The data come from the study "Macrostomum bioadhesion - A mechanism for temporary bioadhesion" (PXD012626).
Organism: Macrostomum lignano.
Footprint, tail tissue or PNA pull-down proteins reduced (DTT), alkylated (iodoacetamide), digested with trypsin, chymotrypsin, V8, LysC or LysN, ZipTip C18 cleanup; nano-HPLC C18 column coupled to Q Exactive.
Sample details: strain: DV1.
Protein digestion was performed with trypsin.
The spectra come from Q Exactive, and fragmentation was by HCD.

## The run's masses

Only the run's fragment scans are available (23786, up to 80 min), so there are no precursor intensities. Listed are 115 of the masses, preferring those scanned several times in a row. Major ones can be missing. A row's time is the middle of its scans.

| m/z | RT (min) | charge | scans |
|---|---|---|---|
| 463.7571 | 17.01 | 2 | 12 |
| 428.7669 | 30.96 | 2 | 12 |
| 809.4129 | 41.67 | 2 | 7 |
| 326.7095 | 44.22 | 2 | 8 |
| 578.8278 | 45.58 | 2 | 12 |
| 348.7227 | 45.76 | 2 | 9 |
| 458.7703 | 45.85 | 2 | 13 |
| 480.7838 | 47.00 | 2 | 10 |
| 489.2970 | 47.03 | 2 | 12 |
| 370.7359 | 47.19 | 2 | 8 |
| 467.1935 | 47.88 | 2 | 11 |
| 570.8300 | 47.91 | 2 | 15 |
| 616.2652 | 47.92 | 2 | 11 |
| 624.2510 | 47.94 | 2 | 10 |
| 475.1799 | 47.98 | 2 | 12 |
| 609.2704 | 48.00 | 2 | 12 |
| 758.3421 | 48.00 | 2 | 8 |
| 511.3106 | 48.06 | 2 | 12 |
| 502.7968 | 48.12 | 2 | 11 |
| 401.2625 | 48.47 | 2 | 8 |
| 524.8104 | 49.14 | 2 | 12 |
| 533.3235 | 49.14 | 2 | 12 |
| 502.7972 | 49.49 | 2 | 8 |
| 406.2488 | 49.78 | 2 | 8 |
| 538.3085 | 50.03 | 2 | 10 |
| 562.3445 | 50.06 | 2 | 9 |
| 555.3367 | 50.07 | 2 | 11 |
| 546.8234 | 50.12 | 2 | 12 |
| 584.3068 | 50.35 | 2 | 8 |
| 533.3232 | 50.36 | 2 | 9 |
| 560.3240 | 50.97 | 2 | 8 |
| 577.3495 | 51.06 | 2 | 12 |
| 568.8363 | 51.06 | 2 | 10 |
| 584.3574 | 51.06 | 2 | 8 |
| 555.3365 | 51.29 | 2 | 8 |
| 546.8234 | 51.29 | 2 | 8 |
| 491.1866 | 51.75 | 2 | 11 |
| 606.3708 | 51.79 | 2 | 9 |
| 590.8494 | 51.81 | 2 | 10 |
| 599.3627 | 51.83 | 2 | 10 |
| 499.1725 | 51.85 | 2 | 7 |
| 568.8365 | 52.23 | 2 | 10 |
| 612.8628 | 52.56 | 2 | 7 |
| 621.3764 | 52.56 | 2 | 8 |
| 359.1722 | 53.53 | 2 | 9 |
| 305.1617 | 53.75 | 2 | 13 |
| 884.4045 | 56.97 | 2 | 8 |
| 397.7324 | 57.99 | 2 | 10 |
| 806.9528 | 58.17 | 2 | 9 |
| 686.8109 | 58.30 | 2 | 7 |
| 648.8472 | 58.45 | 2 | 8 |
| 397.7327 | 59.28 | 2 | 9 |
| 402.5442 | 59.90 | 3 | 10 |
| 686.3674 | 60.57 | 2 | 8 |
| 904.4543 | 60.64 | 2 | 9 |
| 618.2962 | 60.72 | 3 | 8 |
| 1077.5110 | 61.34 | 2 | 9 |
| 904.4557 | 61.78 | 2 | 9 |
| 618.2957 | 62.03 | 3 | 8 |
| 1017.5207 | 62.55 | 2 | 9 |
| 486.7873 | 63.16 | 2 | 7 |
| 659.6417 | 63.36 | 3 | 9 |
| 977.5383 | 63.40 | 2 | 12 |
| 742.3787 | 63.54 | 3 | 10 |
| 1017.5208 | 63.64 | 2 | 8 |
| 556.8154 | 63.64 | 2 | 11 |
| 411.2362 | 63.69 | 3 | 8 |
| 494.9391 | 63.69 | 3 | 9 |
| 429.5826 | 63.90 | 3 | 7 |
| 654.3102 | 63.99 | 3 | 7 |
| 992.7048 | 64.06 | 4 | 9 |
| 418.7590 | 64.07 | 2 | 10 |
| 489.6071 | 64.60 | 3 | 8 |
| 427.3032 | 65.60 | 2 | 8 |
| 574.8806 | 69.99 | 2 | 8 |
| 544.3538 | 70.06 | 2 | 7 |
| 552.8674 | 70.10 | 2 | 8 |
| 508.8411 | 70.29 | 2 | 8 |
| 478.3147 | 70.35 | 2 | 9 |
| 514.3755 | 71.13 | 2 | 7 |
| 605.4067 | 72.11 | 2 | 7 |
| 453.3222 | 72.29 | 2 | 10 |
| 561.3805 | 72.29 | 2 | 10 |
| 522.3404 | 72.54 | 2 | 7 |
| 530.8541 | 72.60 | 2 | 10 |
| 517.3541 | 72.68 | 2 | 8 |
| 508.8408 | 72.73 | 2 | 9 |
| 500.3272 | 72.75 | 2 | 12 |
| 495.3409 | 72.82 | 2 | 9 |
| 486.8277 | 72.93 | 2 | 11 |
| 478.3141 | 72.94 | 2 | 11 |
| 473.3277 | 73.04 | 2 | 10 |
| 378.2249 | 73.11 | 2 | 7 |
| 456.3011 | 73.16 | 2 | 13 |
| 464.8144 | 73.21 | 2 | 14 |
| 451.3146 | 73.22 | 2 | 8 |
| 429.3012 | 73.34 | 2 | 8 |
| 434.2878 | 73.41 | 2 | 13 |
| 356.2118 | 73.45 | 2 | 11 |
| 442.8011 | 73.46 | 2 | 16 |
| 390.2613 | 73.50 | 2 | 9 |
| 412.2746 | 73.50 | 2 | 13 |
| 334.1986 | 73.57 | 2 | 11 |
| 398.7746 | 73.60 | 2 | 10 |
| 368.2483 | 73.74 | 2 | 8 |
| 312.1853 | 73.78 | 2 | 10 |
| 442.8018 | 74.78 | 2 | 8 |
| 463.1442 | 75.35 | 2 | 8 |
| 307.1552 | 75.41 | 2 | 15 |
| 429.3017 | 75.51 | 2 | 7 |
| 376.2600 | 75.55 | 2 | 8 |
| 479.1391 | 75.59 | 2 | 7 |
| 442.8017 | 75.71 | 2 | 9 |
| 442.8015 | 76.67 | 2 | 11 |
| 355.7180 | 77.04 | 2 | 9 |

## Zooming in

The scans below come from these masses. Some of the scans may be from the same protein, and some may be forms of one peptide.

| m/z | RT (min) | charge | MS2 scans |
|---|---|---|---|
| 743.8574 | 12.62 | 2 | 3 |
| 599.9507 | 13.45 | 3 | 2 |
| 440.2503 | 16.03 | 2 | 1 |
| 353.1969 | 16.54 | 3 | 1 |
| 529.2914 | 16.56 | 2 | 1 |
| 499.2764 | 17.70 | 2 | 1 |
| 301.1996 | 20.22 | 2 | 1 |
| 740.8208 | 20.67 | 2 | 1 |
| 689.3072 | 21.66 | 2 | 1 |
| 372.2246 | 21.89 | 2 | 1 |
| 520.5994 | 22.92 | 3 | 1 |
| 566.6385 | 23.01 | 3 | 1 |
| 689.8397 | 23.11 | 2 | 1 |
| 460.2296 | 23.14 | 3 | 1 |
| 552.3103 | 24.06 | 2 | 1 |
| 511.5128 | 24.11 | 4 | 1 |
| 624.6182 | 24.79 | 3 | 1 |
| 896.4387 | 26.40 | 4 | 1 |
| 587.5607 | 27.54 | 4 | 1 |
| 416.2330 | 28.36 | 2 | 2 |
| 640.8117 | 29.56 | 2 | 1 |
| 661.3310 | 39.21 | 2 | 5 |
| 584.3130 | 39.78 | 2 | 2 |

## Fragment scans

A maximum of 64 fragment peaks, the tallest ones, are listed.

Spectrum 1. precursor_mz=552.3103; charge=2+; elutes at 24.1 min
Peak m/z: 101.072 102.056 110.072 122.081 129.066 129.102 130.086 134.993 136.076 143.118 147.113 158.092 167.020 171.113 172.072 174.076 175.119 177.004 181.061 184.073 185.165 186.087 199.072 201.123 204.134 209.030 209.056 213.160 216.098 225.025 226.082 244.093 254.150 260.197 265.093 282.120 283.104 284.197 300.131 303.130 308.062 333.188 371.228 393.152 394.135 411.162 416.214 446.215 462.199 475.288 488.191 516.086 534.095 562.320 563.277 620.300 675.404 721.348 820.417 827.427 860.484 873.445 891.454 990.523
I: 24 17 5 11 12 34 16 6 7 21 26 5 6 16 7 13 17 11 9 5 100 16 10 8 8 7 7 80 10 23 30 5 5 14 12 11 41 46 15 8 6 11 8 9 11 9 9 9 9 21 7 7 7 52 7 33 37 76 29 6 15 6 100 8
Proposed sequence: IVAVTGTEASR
Conf.: 0.90
Lower-ranked matches: none
Assignments: 102.056 (imm E) | 143.118 (int(VA-CO)) | 158.092 (y1-NH3) | 171.113 (int(VA)) | 175.119 (y1) | 185.165 (a2) | 201.123 (int(VT)) | 213.160 (b2) | 284.197 (b3) | 333.188 (y3) | 371.228 (int(VAVT)) | 563.277 (y5) | 620.300 (y6) | 721.348 (y7) | 820.417 (y8) | 873.445 (y9-H2O) | 891.454 (y9) | 990.523 (y10)

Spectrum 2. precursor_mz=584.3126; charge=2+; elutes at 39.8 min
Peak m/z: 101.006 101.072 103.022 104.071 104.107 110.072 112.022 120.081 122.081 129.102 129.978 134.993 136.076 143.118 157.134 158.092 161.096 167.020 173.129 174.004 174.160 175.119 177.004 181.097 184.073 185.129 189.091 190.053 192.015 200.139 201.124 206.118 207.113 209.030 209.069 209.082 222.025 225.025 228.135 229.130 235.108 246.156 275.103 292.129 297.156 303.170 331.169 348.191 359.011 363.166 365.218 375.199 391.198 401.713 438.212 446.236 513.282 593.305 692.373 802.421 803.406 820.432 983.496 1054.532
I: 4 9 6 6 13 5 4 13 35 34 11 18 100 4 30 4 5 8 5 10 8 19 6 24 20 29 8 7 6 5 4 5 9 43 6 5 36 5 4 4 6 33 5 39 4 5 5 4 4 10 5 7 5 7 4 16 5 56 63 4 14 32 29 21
Proposed sequence: IAYQVFAEAR
Conf.: 0.99
Lower-ranked matches: none
Assignments: 101.072 (imm Q) | 120.081 (imm F) | 136.076 (imm Y) | 157.134 (a2) | 158.092 (y1-NH3) | 175.119 (y1) | 185.129 (b2) | 200.139 (int(QV-CO)) | 207.113 (int(AY-CO)) | 228.135 (int(QV)) | 229.130 (y2-NH3) | 235.108 (int(AY)) | 246.156 (y2) | 292.129 (int(YQ)) | 297.156 (y5^2) | 348.191 (b3) | 363.166 (int(AYQ)) | 375.199 (y3) | 391.198 (int(YQV)) | 401.713 (y7-H2O^2) | 446.236 (y4) | 593.305 (y5) | 692.373 (y6) | 802.421 (y7-H2O) | 803.406 (y7-NH3) | 820.432 (y7) | 983.496 (y8) | 1054.532 (y9)

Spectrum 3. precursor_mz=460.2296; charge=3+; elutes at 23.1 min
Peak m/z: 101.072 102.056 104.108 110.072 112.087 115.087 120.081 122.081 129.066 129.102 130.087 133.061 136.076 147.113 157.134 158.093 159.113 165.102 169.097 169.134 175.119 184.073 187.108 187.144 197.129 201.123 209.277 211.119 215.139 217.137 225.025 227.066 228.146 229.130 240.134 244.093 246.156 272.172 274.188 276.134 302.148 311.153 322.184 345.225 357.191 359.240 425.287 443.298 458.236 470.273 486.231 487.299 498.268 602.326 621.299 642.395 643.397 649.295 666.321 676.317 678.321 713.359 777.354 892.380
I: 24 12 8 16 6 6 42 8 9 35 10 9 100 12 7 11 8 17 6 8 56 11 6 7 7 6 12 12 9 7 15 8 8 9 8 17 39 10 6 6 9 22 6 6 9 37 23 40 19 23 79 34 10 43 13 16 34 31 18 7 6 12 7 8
Proposed sequence: AREEYQDQLAR
Conf.: 0.99
Lower-ranked matches: none
Assignments: 101.072 (imm Q) | 102.056 (imm E) | 112.087 (imm R-NH3) | 136.076 (imm Y) | 158.093 (y1-NH3) | 175.119 (y1) | 211.119 (b2-NH3) | 228.146 (b2) | 229.130 (y2-NH3) | 244.093 (int(QD)) | 246.156 (y2) | 357.191 (b3) | 359.240 (y3) | 458.236 (a4) | 470.273 (y4-NH3) | 486.231 (b4) | 487.299 (y4) | 602.326 (y5) | 621.299 (a5) | 649.295 (b5) | 713.359 (y6-NH3) | 777.354 (b6) | 892.380 (b7)

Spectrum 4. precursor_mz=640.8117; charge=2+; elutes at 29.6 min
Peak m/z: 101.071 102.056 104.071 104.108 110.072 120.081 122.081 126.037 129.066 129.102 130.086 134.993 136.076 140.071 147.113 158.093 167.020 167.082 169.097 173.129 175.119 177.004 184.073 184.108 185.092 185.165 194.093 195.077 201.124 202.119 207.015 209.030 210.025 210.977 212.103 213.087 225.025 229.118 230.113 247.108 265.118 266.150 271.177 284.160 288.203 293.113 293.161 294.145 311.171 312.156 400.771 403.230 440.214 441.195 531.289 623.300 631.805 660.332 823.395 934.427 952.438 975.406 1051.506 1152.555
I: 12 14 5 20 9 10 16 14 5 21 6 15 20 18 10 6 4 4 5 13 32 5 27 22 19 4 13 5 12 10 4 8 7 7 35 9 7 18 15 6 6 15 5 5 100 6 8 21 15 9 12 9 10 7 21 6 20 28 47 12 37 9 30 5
Proposed sequence: QTVEYEQDLR
Conf.: 0.99
Lower-ranked matches: none
Assignments: 101.071 (a1) | 102.056 (imm E) | 136.076 (imm Y) | 158.093 (y1-NH3) | 173.129 (int(TV-CO)) | 175.119 (y1) | 201.124 (int(TV)) | 202.119 (a2) | 212.103 (b2-H2O) | 213.087 (b2-NH3) | 229.118 (int(VE)) | 230.113 (b2) | 265.118 (int(EY-CO)) | 271.177 (y2-NH3) | 288.203 (y2) | 293.113 (int(EY)) | 311.171 (b3-H2O) | 312.156 (b3-NH3) | 403.230 (y3) | 440.214 (b4-H2O) | 441.195 (b4-NH3) | 531.289 (y4) | 631.805 (precursor-H2O^2) | 660.332 (y5) | 823.395 (y6) | 934.427 (y7-H2O) | 952.438 (y7) | 975.406 (b8-H2O) | 1051.506 (y8) | 1152.555 (y9)

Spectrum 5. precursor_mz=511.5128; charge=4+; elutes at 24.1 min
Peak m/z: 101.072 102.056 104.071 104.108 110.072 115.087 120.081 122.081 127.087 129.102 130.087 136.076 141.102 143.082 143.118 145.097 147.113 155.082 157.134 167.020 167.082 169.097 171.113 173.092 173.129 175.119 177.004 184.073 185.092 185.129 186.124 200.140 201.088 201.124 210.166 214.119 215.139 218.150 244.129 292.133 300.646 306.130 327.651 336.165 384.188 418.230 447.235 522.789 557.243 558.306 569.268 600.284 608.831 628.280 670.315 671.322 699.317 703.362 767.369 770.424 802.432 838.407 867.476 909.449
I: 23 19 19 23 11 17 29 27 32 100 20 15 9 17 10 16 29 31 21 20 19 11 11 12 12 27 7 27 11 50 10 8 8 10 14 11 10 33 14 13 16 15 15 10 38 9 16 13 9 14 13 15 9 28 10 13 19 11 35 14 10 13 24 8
Proposed sequence: GGGRDNAAQTAGGKVDGIAEAK
Conf.: 0.99
Lower-ranked matches: none
Assignments: 101.072 (imm Q) | 102.056 (imm E) | 129.102 (y1-H2O) | 130.087 (y1-NH3) | 147.113 (y1) | 200.140 (y2-H2O) | 201.124 (y2-NH3) | 218.150 (y2) | 306.130 (b7-NH3^2) | 418.230 (y4) | 522.789 (y11^2) | 557.243 (b6) | 558.306 (y12^2) | 600.284 (a7) | 608.831 (y13^2) | 628.280 (b7) | 671.322 (a8) | 699.317 (b8) | 703.362 (y7) | 802.432 (y8)

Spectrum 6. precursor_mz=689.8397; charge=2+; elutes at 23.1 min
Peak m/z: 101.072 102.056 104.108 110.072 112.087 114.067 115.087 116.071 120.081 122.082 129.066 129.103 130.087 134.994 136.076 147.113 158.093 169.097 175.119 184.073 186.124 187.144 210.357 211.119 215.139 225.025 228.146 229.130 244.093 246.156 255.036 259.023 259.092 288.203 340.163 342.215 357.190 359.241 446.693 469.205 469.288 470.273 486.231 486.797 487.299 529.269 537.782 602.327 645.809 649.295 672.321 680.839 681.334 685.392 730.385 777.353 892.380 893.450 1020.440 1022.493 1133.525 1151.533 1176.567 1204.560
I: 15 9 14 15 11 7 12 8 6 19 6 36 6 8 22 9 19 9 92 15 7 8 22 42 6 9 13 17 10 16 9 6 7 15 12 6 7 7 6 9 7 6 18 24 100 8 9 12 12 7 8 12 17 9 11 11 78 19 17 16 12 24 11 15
Same neutral mass as scan 3, at another charge and at about the same time. Recurring here: scan 3's b5, b6, b7, y1, y2, y3, y4 and y5.
Proposed sequence: AREEYQDQLAR
Conf.: 0.99
Lower-ranked matches: none
Assignments: 101.072 (imm Q) | 102.056 (imm E) | 112.087 (imm R-NH3) | 136.076 (imm Y) | 158.093 (y1-NH3) | 175.119 (y1) | 211.119 (b2-NH3) | 228.146 (b2) | 229.130 (y2-NH3) | 244.093 (int(QD)) | 246.156 (y2) | 259.092 (int(EE)) | 340.163 (b3-NH3) | 342.215 (y3-NH3) | 357.190 (b3) | 359.241 (y3) | 446.693 (b7^2) | 469.205 (b4-NH3) | 469.288 (y4-H2O) | 470.273 (y4-NH3) | 486.231 (b4) | 487.299 (y4) | 602.327 (y5) | 645.809 (y10-NH3^2) | 649.295 (b5) | 680.839 (precursor-H2O^2) | 681.334 (precursor-H2O^2 iso1) | 730.385 (y6) | 777.353 (b6) | 892.380 (b7) | 893.450 (y7) | 1020.440 (b8) | 1022.493 (y8) | 1133.525 (b9) | 1151.533 (y9) | 1176.567 (a10) | 1204.560 (b10)

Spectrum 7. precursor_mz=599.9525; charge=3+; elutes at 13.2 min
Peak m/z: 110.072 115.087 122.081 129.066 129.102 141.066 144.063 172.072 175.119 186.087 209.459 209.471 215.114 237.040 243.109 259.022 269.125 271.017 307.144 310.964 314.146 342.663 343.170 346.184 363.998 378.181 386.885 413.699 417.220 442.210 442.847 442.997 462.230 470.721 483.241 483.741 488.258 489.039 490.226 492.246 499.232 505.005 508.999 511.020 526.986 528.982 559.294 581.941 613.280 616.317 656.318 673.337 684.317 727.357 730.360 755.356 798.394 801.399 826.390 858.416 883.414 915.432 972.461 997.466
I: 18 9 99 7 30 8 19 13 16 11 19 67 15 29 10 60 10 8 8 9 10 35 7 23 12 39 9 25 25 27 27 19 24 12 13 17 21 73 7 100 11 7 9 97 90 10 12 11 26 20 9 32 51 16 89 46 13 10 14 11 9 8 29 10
Proposed sequence: RGGGGGGGGAAAGGGAGGGAAAGGGR
Conf.: 0.99
Lower-ranked matches: none
Assignments: 172.072 (int(GGG)) | 175.119 (y1) | 186.087 (int(GGA)) | 215.114 (y2-NH3) | 243.109 (int(GGGA)) | 307.144 (b9^2) | 342.663 (b10^2) | 346.184 (y4) | 378.181 (b11^2) | 413.699 (b12^2) | 417.220 (y5) | 470.721 (b14^2) | 488.258 (y6) | 490.226 (b15-H2O^2) | 499.232 (b7) | 559.294 (y7) | 613.280 (b9) | 616.317 (y8) | 656.318 (a10) | 673.337 (y9) | 684.317 (b10) | 727.357 (a11) | 730.360 (y10) | 755.356 (b11) | 798.394 (a12) | 801.399 (y11) | 826.390 (b12) | 858.416 (y12) | 883.414 (b13) | 915.432 (y13) | 972.461 (y14)

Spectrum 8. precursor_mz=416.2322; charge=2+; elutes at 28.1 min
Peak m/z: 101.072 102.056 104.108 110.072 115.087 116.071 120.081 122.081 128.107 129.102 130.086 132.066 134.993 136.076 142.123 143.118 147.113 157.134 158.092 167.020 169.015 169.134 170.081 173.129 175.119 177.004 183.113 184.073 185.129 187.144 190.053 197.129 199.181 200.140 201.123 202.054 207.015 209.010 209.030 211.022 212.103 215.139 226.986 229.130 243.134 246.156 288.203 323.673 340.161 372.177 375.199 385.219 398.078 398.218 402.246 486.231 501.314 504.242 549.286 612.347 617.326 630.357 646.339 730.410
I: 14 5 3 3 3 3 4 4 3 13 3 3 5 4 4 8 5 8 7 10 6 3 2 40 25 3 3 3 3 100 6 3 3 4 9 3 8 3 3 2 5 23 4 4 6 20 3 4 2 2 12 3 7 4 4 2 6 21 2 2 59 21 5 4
Proposed sequence: TLLEEAR
Conf.: 0.99
Lower-ranked matches: none
Assignments: 102.056 (imm E) | 158.092 (y1-NH3) | 175.119 (y1) | 187.144 (a2) | 197.129 (b2-H2O) | 215.139 (b2) | 229.130 (y2-NH3) | 243.134 (int(LE)) | 246.156 (y2) | 372.177 (int(LEE)) | 375.199 (y3) | 486.231 (y4-H2O) | 504.242 (y4) | 617.326 (y5) | 730.410 (y6)

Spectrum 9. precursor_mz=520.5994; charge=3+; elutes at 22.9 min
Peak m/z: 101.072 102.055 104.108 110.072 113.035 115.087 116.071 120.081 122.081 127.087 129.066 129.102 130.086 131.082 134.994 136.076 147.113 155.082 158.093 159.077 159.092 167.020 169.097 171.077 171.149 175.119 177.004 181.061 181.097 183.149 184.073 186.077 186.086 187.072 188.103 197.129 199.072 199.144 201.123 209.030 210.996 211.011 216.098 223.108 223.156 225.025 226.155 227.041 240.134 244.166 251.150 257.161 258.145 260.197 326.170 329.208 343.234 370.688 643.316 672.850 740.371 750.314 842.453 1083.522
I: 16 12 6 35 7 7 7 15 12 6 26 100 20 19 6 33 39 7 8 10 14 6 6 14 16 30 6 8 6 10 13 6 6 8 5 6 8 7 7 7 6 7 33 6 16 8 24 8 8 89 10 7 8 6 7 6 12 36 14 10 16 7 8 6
Proposed sequence: TNAGSKNDDWKVPK
Conf.: 0.90
Lower-ranked matches: none
Assignments: 129.102 (y1-H2O) | 130.086 (y1-NH3) | 147.113 (y1) | 159.092 (imm W) | 188.103 (a2) | 199.072 (b2-NH3) | 216.098 (b2) | 226.155 (y2-H2O) | 244.166 (y2) | 329.208 (y5^2) | 343.234 (y3) | 672.850 (y12^2)

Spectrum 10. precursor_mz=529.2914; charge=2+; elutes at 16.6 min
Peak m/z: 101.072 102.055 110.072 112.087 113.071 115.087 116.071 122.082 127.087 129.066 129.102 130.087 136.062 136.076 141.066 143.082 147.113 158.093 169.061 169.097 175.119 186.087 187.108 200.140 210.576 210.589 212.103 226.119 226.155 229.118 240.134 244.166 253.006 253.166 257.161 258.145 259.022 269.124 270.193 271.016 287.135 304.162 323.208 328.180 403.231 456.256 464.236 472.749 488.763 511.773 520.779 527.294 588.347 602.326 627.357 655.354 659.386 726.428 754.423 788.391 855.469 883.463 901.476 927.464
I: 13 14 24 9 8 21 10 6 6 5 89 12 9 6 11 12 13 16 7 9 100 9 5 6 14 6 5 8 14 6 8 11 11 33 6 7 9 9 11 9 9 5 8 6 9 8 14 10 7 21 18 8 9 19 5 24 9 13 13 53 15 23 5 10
Proposed sequence: LRGEAQVER
Conf.: 0.99
Lower-ranked matches: none
Assignments: 101.072 (imm Q) | 102.055 (imm E) | 112.087 (imm R-NH3) | 158.093 (y1-NH3) | 175.119 (y1) | 229.118 (int(VE)) | 253.166 (b2-NH3) | 270.193 (b2) | 287.135 (y2-NH3) | 304.162 (y2) | 328.180 (b6^2) | 403.231 (y3) | 456.256 (b4) | 464.236 (y8-NH3^2) | 472.749 (y8^2) | 520.779 (precursor-NH3^2) | 527.294 (b5) | 602.326 (y5) | 627.357 (a6) | 655.354 (b6) | 726.428 (a7) | 754.423 (b7) | 788.391 (y7) | 855.469 (a8) | 883.463 (b8) | 927.464 (y8-NH3)

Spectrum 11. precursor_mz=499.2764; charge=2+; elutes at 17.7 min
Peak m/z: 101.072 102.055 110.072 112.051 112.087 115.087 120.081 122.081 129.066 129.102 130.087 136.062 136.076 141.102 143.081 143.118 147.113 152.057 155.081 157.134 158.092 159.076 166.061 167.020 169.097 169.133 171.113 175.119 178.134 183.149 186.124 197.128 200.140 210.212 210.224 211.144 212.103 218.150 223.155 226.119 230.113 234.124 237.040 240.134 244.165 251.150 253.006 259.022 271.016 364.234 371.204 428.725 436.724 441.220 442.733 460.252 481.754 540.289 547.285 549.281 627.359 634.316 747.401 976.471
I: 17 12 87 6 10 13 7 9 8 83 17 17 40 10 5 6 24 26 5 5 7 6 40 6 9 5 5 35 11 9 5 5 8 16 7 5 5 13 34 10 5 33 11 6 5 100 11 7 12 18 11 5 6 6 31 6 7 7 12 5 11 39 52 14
Proposed sequence: LHLSSGGQAK
Conf.: 0.99
Lower-ranked matches: none
Assignments: 101.072 (imm Q) | 110.072 (imm H) | 129.102 (y1-H2O) | 130.087 (y1-NH3) | 147.113 (y1) | 200.140 (y2-H2O) | 218.150 (y2) | 223.155 (a2) | 251.150 (b2) | 364.234 (b3) | 442.733 (y9^2) | 460.252 (y5) | 547.285 (y6) | 634.316 (y7) | 747.401 (y8)

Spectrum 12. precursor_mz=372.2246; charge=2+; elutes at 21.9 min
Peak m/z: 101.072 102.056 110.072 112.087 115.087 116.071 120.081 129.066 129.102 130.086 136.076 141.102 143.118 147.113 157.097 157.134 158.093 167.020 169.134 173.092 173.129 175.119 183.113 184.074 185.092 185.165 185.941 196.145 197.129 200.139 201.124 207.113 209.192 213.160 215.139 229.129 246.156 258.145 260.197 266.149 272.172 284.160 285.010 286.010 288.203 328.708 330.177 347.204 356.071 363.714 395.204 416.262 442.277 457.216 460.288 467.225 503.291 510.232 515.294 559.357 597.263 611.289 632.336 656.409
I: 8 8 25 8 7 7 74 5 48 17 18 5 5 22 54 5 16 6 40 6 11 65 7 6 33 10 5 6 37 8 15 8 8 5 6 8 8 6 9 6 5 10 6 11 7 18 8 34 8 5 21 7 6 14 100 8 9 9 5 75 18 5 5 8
Proposed sequence: SPVLTAR
Conf.: 0.99
Lower-ranked matches: none
Assignments: 112.087 (imm R-NH3) | 157.097 (a2) | 158.093 (y1-NH3) | 169.134 (int(PV-CO)) | 173.092 (int(TA)) | 175.119 (y1) | 185.092 (b2) | 185.165 (int(VL-CO)) | 197.129 (int(PV)) | 213.160 (int(VL)) | 215.139 (int(LT)) | 229.129 (y2-NH3) | 246.156 (y2) | 266.149 (b3-H2O) | 284.160 (b3) | 328.708 (y6^2) | 330.177 (y3-NH3) | 347.204 (y3) | 363.714 (precursor-NH3^2) | 442.277 (y4-H2O) | 460.288 (y4) | 559.357 (y5) | 656.409 (y6)

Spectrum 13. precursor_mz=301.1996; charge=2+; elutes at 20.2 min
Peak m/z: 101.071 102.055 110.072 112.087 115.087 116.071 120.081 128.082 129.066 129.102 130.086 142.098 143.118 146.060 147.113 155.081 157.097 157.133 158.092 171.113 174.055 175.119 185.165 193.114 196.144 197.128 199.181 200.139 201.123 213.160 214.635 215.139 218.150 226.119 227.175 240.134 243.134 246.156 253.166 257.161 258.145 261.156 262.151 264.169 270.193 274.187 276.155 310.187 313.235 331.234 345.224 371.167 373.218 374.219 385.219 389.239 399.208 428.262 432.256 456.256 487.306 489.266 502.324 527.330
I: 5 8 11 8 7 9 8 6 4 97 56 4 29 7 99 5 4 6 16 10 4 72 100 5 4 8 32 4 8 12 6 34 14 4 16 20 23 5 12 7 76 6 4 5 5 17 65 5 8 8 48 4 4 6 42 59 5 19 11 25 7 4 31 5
Proposed sequence: none found

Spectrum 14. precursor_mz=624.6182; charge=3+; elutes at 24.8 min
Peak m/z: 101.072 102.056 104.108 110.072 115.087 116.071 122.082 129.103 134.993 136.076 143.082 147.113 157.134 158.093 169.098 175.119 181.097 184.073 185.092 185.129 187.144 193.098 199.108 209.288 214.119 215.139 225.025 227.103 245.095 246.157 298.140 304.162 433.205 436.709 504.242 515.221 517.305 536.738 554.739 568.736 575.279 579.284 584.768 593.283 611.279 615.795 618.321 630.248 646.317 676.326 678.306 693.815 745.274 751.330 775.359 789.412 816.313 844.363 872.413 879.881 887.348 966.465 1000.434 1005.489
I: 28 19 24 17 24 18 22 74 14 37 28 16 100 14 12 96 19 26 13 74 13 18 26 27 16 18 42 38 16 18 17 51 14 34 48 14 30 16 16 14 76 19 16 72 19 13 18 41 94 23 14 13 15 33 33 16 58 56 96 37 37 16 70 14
Proposed sequence: LAADDRDGADPEAAAEER
Conf.: 0.99
Lower-ranked matches: none
Assignments: 102.056 (imm E) | 115.087 (int(AA-CO)) | 143.082 (int(AA)) | 157.134 (a2) | 158.093 (y1-NH3) | 175.119 (y1) | 185.129 (b2) | 199.108 (int(PE-CO)) | 214.119 (int(AAA)) | 227.103 (int(PE)) | 298.140 (int(PEA)) | 304.162 (y2) | 433.205 (y3) | 436.709 (y8^2) | 504.242 (y4) | 575.279 (y5) | 646.317 (y6) | 693.815 (y13^2) | 751.330 (y14^2) | 775.359 (y7) | 844.363 (y16^2) | 872.413 (y8) | 879.881 (y17^2) | 1000.434 (b10)

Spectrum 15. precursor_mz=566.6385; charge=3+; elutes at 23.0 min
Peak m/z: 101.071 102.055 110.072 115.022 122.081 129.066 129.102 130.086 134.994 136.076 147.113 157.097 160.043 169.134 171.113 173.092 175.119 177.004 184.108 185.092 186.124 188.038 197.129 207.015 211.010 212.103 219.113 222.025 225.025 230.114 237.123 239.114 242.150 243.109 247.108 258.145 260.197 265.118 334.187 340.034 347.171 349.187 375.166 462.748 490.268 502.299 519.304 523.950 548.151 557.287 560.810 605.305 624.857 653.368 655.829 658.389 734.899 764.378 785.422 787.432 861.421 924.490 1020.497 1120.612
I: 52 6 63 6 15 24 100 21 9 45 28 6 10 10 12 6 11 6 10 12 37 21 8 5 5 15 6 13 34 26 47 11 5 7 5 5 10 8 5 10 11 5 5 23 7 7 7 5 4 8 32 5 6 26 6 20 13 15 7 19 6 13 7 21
Proposed sequence: GATYGKPVHEGVNQLK
Conf.: 0.99
Lower-ranked matches: none
Assignments: 101.071 (a2) | 102.055 (imm E) | 110.072 (imm H) | 129.066 (b2) | 129.102 (y1-H2O) | 130.086 (y1-NH3) | 136.076 (imm Y) | 147.113 (y1) | 157.097 (int(GV)) | 169.134 (int(PV-CO)) | 173.092 (int(AT)) | 186.124 (int(GK)) | 197.129 (int(PV)) | 212.103 (b3-H2O) | 230.114 (b3) | 237.123 (int(TY-CO)) | 242.150 (int(QL)) | 243.109 (int(NQ)) | 247.108 (int(TY-H2O)) | 260.197 (y2) | 265.118 (int(TY)) | 334.187 (int(PVH)) | 349.187 (int(YGK)) | 375.166 (b4-H2O) | 462.748 (y8^2) | 490.268 (y13^3) | 502.299 (y4) | 523.950 (y14^3) | 560.810 (y10^2) | 624.857 (y11^2) | 653.368 (y12^2) | 655.829 (b13^2) | 658.389 (y6) | 734.899 (y13^2) | 785.422 (y14^2) | 787.432 (y7) | 924.490 (y8) | 1120.612 (y10)

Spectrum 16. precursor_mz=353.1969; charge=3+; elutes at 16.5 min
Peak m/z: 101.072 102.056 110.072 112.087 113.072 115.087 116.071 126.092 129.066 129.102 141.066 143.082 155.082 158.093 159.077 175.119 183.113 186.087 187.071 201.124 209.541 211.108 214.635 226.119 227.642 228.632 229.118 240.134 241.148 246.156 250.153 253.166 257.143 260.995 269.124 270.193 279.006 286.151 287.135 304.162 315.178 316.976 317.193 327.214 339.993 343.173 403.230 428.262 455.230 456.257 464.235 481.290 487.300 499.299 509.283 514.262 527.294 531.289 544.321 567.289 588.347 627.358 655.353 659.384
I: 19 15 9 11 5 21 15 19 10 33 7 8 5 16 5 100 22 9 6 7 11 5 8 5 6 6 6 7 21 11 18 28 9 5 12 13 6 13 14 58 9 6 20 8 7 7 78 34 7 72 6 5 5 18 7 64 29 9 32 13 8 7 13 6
The same neutral mass as scan 10, in a different charge state and at about the same time. Recurring here: that scan's b2, b4, b5, b6, y1, y2 and y3.
Proposed sequence: LRGEAQVER
Conf.: 0.99
Lower-ranked matches: none
Assignments: 101.072 (imm Q) | 102.056 (imm E) | 112.087 (imm R-NH3) | 158.093 (y1-NH3) | 159.077 (int(GE-CO)) | 175.119 (y1) | 187.071 (int(GE)) | 201.124 (int(VE-CO)) | 211.108 (int(VE-H2O)) | 228.632 (b4^2) | 229.118 (int(VE)) | 253.166 (b2-NH3) | 257.143 (y4-H2O^2) | 270.193 (b2) | 286.151 (y2-H2O) | 287.135 (y2-NH3) | 304.162 (y2) | 327.214 (b3) | 343.173 (int(RGE)) | 403.230 (y3) | 428.262 (a4) | 456.257 (b4) | 464.235 (y8-NH3^2) | 499.299 (a5) | 509.283 (b5-H2O) | 514.262 (y4-NH3) | 527.294 (b5) | 531.289 (y4) | 627.358 (a6) | 655.353 (b6)

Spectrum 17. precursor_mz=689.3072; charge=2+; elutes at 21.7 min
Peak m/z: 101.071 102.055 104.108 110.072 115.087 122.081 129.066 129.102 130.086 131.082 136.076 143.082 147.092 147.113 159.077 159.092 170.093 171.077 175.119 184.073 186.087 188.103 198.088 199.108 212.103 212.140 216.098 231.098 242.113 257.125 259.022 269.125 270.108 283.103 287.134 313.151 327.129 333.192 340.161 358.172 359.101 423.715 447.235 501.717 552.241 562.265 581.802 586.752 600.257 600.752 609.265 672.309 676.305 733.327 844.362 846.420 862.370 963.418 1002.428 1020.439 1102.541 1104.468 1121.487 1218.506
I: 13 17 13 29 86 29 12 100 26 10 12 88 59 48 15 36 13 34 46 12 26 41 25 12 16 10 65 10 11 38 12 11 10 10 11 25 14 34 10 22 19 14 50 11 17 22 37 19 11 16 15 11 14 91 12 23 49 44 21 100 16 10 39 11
Proposed sequence: AANTGTEGNDNWK
Conf.: 0.99
Lower-ranked matches: none
Assignments: 102.055 (imm E) | 115.087 (a2) | 129.102 (y1-H2O) | 130.086 (y1-NH3) | 131.082 (int(TG-CO)) | 143.082 (b2) | 147.113 (y1) | 159.077 (int(TG)) | 159.092 (imm W) | 186.087 (int(AN)) | 188.103 (int(NT-CO)) | 198.088 (int(NT-H2O)) | 216.098 (int(NT)) | 231.098 (int(TE)) | 257.125 (b3) | 269.125 (int(ANT-H2O)) | 287.134 (int(ANT)) | 333.192 (y2) | 340.161 (b4-H2O) | 358.172 (b4) | 447.235 (y3) | 501.717 (y9-H2O^2) | 552.241 (y10-H2O^2) | 562.265 (y4) | 609.265 (y11-H2O^2) | 676.305 (y5) | 733.327 (y6) | 844.362 (y7-H2O) | 862.370 (y7) | 963.418 (y8) | 1002.428 (y9-H2O) | 1020.439 (y9) | 1104.468 (y10-NH3) | 1121.487 (y10) | 1218.506 (y11-NH3)

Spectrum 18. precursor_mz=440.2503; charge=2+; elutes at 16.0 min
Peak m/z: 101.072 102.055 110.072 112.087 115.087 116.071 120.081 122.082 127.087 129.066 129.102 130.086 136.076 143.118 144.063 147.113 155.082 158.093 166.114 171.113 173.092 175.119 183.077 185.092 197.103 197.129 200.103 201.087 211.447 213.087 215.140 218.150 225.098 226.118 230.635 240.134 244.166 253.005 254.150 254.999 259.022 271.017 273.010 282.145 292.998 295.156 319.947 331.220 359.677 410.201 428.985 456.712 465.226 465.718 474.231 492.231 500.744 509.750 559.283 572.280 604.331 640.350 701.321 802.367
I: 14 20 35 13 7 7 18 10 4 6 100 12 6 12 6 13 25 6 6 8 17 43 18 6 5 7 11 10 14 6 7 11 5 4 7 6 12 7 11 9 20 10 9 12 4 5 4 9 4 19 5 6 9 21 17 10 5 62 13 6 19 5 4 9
Proposed sequence: none found

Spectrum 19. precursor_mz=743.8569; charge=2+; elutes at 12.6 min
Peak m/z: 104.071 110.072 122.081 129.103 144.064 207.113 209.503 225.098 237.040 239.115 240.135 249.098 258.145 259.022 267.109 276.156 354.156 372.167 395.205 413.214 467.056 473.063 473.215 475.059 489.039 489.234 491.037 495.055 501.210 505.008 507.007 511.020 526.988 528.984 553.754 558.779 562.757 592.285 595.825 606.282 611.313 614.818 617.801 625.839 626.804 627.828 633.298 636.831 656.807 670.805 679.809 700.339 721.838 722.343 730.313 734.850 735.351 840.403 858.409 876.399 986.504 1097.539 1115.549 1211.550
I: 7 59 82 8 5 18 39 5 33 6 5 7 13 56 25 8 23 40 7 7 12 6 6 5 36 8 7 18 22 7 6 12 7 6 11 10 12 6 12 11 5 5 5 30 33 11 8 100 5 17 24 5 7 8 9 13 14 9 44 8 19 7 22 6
Proposed sequence: unassigned

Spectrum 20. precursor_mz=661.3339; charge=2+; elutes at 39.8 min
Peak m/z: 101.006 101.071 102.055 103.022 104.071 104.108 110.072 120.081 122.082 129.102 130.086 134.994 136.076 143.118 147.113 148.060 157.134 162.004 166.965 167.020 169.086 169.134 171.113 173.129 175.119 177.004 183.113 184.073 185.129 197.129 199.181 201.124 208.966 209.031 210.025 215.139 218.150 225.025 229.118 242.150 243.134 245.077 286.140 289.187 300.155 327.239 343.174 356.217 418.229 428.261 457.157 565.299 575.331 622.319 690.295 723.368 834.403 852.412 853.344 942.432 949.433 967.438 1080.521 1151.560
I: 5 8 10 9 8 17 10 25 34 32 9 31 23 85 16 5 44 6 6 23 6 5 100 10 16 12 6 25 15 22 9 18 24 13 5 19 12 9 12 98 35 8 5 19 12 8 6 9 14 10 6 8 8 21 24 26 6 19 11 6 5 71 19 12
Proposed sequence: GLAIDETGFEAAK
Conf.: 0.99
Lower-ranked matches: none
Assignments: 102.055 (imm E) | 120.081 (imm F) | 129.102 (y1-H2O) | 130.086 (y1-NH3) | 143.118 (a2) | 147.113 (y1) | 157.134 (int(LA-CO)) | 171.113 (b2) | 185.129 (int(LA)) | 201.124 (y2-NH3) | 218.150 (y2) | 229.118 (int(ID)) | 242.150 (b3) | 245.077 (int(DE)) | 289.187 (y3) | 300.155 (int(AID)) | 418.229 (y4) | 565.299 (y5) | 622.319 (y6) | 723.368 (y7) | 834.403 (y8-H2O) | 852.412 (y8) | 949.433 (y9-H2O) | 967.438 (y9) | 1080.521 (y10) | 1151.560 (y11)

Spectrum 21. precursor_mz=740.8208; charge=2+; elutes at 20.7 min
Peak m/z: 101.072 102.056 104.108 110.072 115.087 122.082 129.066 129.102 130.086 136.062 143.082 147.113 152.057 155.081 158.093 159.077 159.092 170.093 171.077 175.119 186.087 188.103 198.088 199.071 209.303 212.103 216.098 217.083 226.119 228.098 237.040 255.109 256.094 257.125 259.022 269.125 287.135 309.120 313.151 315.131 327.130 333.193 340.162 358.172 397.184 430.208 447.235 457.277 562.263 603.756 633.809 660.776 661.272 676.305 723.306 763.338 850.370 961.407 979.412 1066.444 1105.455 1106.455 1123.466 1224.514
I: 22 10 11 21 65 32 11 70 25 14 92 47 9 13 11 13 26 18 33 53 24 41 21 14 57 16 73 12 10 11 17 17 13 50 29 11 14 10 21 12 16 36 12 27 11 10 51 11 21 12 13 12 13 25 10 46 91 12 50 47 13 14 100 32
Proposed sequence: AANTGSESSNDNWK
Conf.: 0.99
Lower-ranked matches: none
Assignments: 102.056 (imm E) | 115.087 (a2) | 129.102 (y1-H2O) | 130.086 (y1-NH3) | 143.082 (b2) | 147.113 (y1) | 158.093 (int(AN-CO)) | 159.077 (int(TG)) | 159.092 (imm W) | 186.087 (int(AN)) | 188.103 (int(NT-CO)) | 198.088 (int(NT-H2O)) | 199.071 (int(SE-H2O)) | 216.098 (int(NT)) | 217.083 (int(SE)) | 257.125 (b3) | 269.125 (int(ANT-H2O)) | 287.135 (int(ANT)) | 333.193 (y2) | 340.162 (b4-H2O) | 358.172 (b4) | 397.184 (b5-H2O) | 430.208 (y3-NH3) | 447.235 (y3) | 562.263 (y4) | 603.756 (y11-H2O^2) | 660.776 (y12-H2O^2) | 661.272 (y12-NH3^2) | 676.305 (y5) | 763.338 (y6) | 850.370 (y7) | 961.407 (y8-H2O) | 979.412 (y8) | 1066.444 (y9) | 1105.455 (y10-H2O) | 1106.455 (y10-H2O iso1) | 1123.466 (y10) | 1224.514 (y11)

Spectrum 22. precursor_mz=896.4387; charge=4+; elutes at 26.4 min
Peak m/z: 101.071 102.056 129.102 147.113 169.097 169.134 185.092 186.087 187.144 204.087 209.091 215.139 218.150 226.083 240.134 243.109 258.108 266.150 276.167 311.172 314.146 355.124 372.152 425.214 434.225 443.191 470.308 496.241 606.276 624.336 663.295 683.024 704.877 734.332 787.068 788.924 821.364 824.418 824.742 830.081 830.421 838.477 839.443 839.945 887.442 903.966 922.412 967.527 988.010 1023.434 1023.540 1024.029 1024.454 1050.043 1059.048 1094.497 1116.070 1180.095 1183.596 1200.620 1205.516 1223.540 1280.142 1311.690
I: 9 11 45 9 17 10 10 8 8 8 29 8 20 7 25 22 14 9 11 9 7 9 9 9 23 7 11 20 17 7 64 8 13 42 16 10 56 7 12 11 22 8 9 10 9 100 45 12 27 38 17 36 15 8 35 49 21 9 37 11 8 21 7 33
Proposed sequence: TLVRPAAEESEKPPATEPAAANQEATTSAGGDSEAK at M+1
Conf.: 0.99
Lower-ranked matches: none
Assignments: 101.071 (imm Q) | 102.056 (imm E) | 129.102 (y1-H2O) | 147.113 (y1) | 169.097 (int(PA)) | 186.087 (int(AN)) | 187.144 (a2) | 215.139 (b2) | 218.150 (y2) | 240.134 (int(PAA)) | 243.109 (int(NQ)) | 258.108 (int(QE)) | 266.150 (int(PPA)) | 311.172 (int(PAAA)) | 314.146 (int(ANQ)) | 372.152 (int(NQE)) | 425.214 (int(PAAAN)) | 434.225 (y4) | 443.191 (int(ANQE)) | 470.308 (b4) | 496.241 (int(PPATE)) | 606.276 (y6) | 663.295 (y7) | 704.877 (b13^2) | 734.332 (y8) | 787.068 (b23^3) | 788.924 (b15^2) | 821.364 (y9) | 830.081 (b24^3) | 830.421 (b24^3 iso1) | 838.477 (b8) | 839.443 (b16^2) | 839.945 (b16^2 iso1) | 887.442 (b26^3) | 903.966 (b17^2) | 922.412 (y10) | 967.527 (b9) | 988.010 (b19^2) | 1050.043 (b21-H2O^2) | 1059.048 (b21^2) | 1094.497 (y12) | 1116.070 (b22^2) | 1180.095 (b23^2) | 1183.596 (b11) | 1223.540 (y13) | 1280.142 (b25^2) | 1311.690 (b12)

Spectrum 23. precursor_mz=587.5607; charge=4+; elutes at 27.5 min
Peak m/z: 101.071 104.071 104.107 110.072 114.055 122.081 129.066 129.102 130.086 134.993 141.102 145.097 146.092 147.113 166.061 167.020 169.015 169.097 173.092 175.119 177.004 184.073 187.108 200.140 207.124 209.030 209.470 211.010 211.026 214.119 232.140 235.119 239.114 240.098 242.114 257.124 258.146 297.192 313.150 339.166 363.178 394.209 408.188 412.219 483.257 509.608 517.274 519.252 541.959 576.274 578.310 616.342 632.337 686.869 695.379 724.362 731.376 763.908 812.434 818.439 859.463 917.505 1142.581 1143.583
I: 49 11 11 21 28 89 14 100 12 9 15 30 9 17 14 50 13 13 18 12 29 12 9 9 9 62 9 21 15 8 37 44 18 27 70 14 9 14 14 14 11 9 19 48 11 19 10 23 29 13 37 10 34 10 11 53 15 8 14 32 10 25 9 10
Proposed sequence: (ac)-AQAPAKDPHQFVGVKDVNQQK
Conf.: 0.99
Lower-ranked matches: none
Assignments: 101.071 (imm Q) | 110.072 (imm H) | 114.055 (b1) | 129.102 (y1-H2O) | 130.086 (y1-NH3) | 147.113 (y1) | 214.119 (a2) | 242.114 (b2) | 258.146 (y2-NH3) | 297.192 (int(PAK)) | 313.150 (b3) | 363.178 (int(PHQ)) | 412.219 (int(PAKD)) | 509.608 (y13^3) | 517.274 (y4) | 541.959 (y14^3) | 616.342 (y5) | 686.869 (y12-NH3^2) | 695.379 (y12^2) | 724.362 (b7) | 763.908 (y13^2) | 812.434 (y14^2) | 859.463 (y7)

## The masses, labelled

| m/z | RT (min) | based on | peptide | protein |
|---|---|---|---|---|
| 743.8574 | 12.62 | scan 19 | unlabelled | - |
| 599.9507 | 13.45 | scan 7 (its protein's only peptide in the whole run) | RGGGGGGGGAAAGGGAGGGAAAGGGR | Kinesin-like protein (A0A1I8I6U1) (rests on one peptide) |
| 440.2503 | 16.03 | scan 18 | unlabelled | - |
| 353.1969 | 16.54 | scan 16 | LRGEAQVER | Uncharacterized protein (A0A267E5W2) |
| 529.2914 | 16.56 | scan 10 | LRGEAQVER | Uncharacterized protein (A0A267E5W2) |
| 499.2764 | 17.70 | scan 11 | LHLSSGGQAK | Lethal giant larvae homologue 2 domain-containing protein (A0A267EUQ4) |
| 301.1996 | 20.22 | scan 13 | unlabelled | - |
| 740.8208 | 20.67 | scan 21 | AANTGSESSNDNWK | Uncharacterized protein (A0A267FDG5) |
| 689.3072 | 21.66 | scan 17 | AANTGTEGNDNWK | Uncharacterized protein (A0A267FDG5) |
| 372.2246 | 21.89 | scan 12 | SPVLTAR | Uncharacterized protein (A0A267E5W2) |
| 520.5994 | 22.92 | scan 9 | TNAGSKNDDWKVPK | Uncharacterized protein (A0A267FDG5) |
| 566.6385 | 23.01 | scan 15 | GATYGKPVHEGVNQLK | Ribosomal protein L15 (A0A267ELK9) |
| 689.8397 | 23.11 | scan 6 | AREEYQDQLAR | Uncharacterized protein (A0A267E5W2) |
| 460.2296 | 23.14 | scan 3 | AREEYQDQLAR | Uncharacterized protein (A0A267E5W2) |
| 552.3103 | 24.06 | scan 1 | IVAVTGTEASR | Alanine--tRNA ligase (A0A1I8HDX4) |
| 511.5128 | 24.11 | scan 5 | GGGRDNAAQTAGGKVDGIAEAK | Alanine--tRNA ligase (A0A1I8HDX4) |
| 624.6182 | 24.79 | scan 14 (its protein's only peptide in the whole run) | LAADDRDGADPEAAAEER | Protein kinase domain-containing protein (A0A1I8JD29) (rests on one peptide) |
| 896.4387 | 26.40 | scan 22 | TLVRPAAEESEKPPATEPAAANQEATTSAGGDSEAK at M+1 | Lethal giant larvae homologue 2 domain-containing protein (A0A267EUQ4) |
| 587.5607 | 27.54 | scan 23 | (ac)-AQAPAKDPHQFVGVKDVNQQK | Small ribosomal subunit protein eS19 (A0A1I8H6S6) |
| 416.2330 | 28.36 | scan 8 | TLLEEAR | Uncharacterized protein (A0A267E5W2) |
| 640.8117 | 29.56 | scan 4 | QTVEYEQDLR | Uncharacterized protein (A0A267E5W2) |
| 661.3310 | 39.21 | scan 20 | GLAIDETGFEAAK | Alanine--tRNA ligase (A0A1I8HDX4) |
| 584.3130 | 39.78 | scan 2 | IAYQVFAEAR | Small ribosomal subunit protein eS19 (A0A1I8H6S6) |

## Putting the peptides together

- Scans 1, 5 and 20: 3 peptides of Alanine--tRNA ligase (A0A1I8HDX4). These scans cover residues 434-446, 757-767 and 944-965 of its 977 residues.
- Scans 2 and 23: 2 peptides of Small ribosomal subunit protein eS19 (A0A1I8H6S6). These scans cover residues 705-725 and 846-855 of its 857 residues.
- Scans 3, 4, 6, 8, 10, 12 and 16: 5 peptides of Uncharacterized protein (BOX15_Mlig006034g2, A0A267E5W2). These scans cover residues 116-122, 126-136, 170-179, 191-199 and 297-303 of its 599 residues.
- Scans 9, 17 and 21: 3 peptides of Uncharacterized protein (BOX15_Mlig011976g1, A0A267FDG5). These scans cover residues 325-338, 683-696 and 762-774 of its 1082 residues.
- Scans 11 and 22: 2 peptides of Lethal giant larvae homologue 2 domain-containing protein (BOX15_Mlig026266g1, A0A267EUQ4). These scans cover residues 15-24 and 457-492 of its 1276 residues.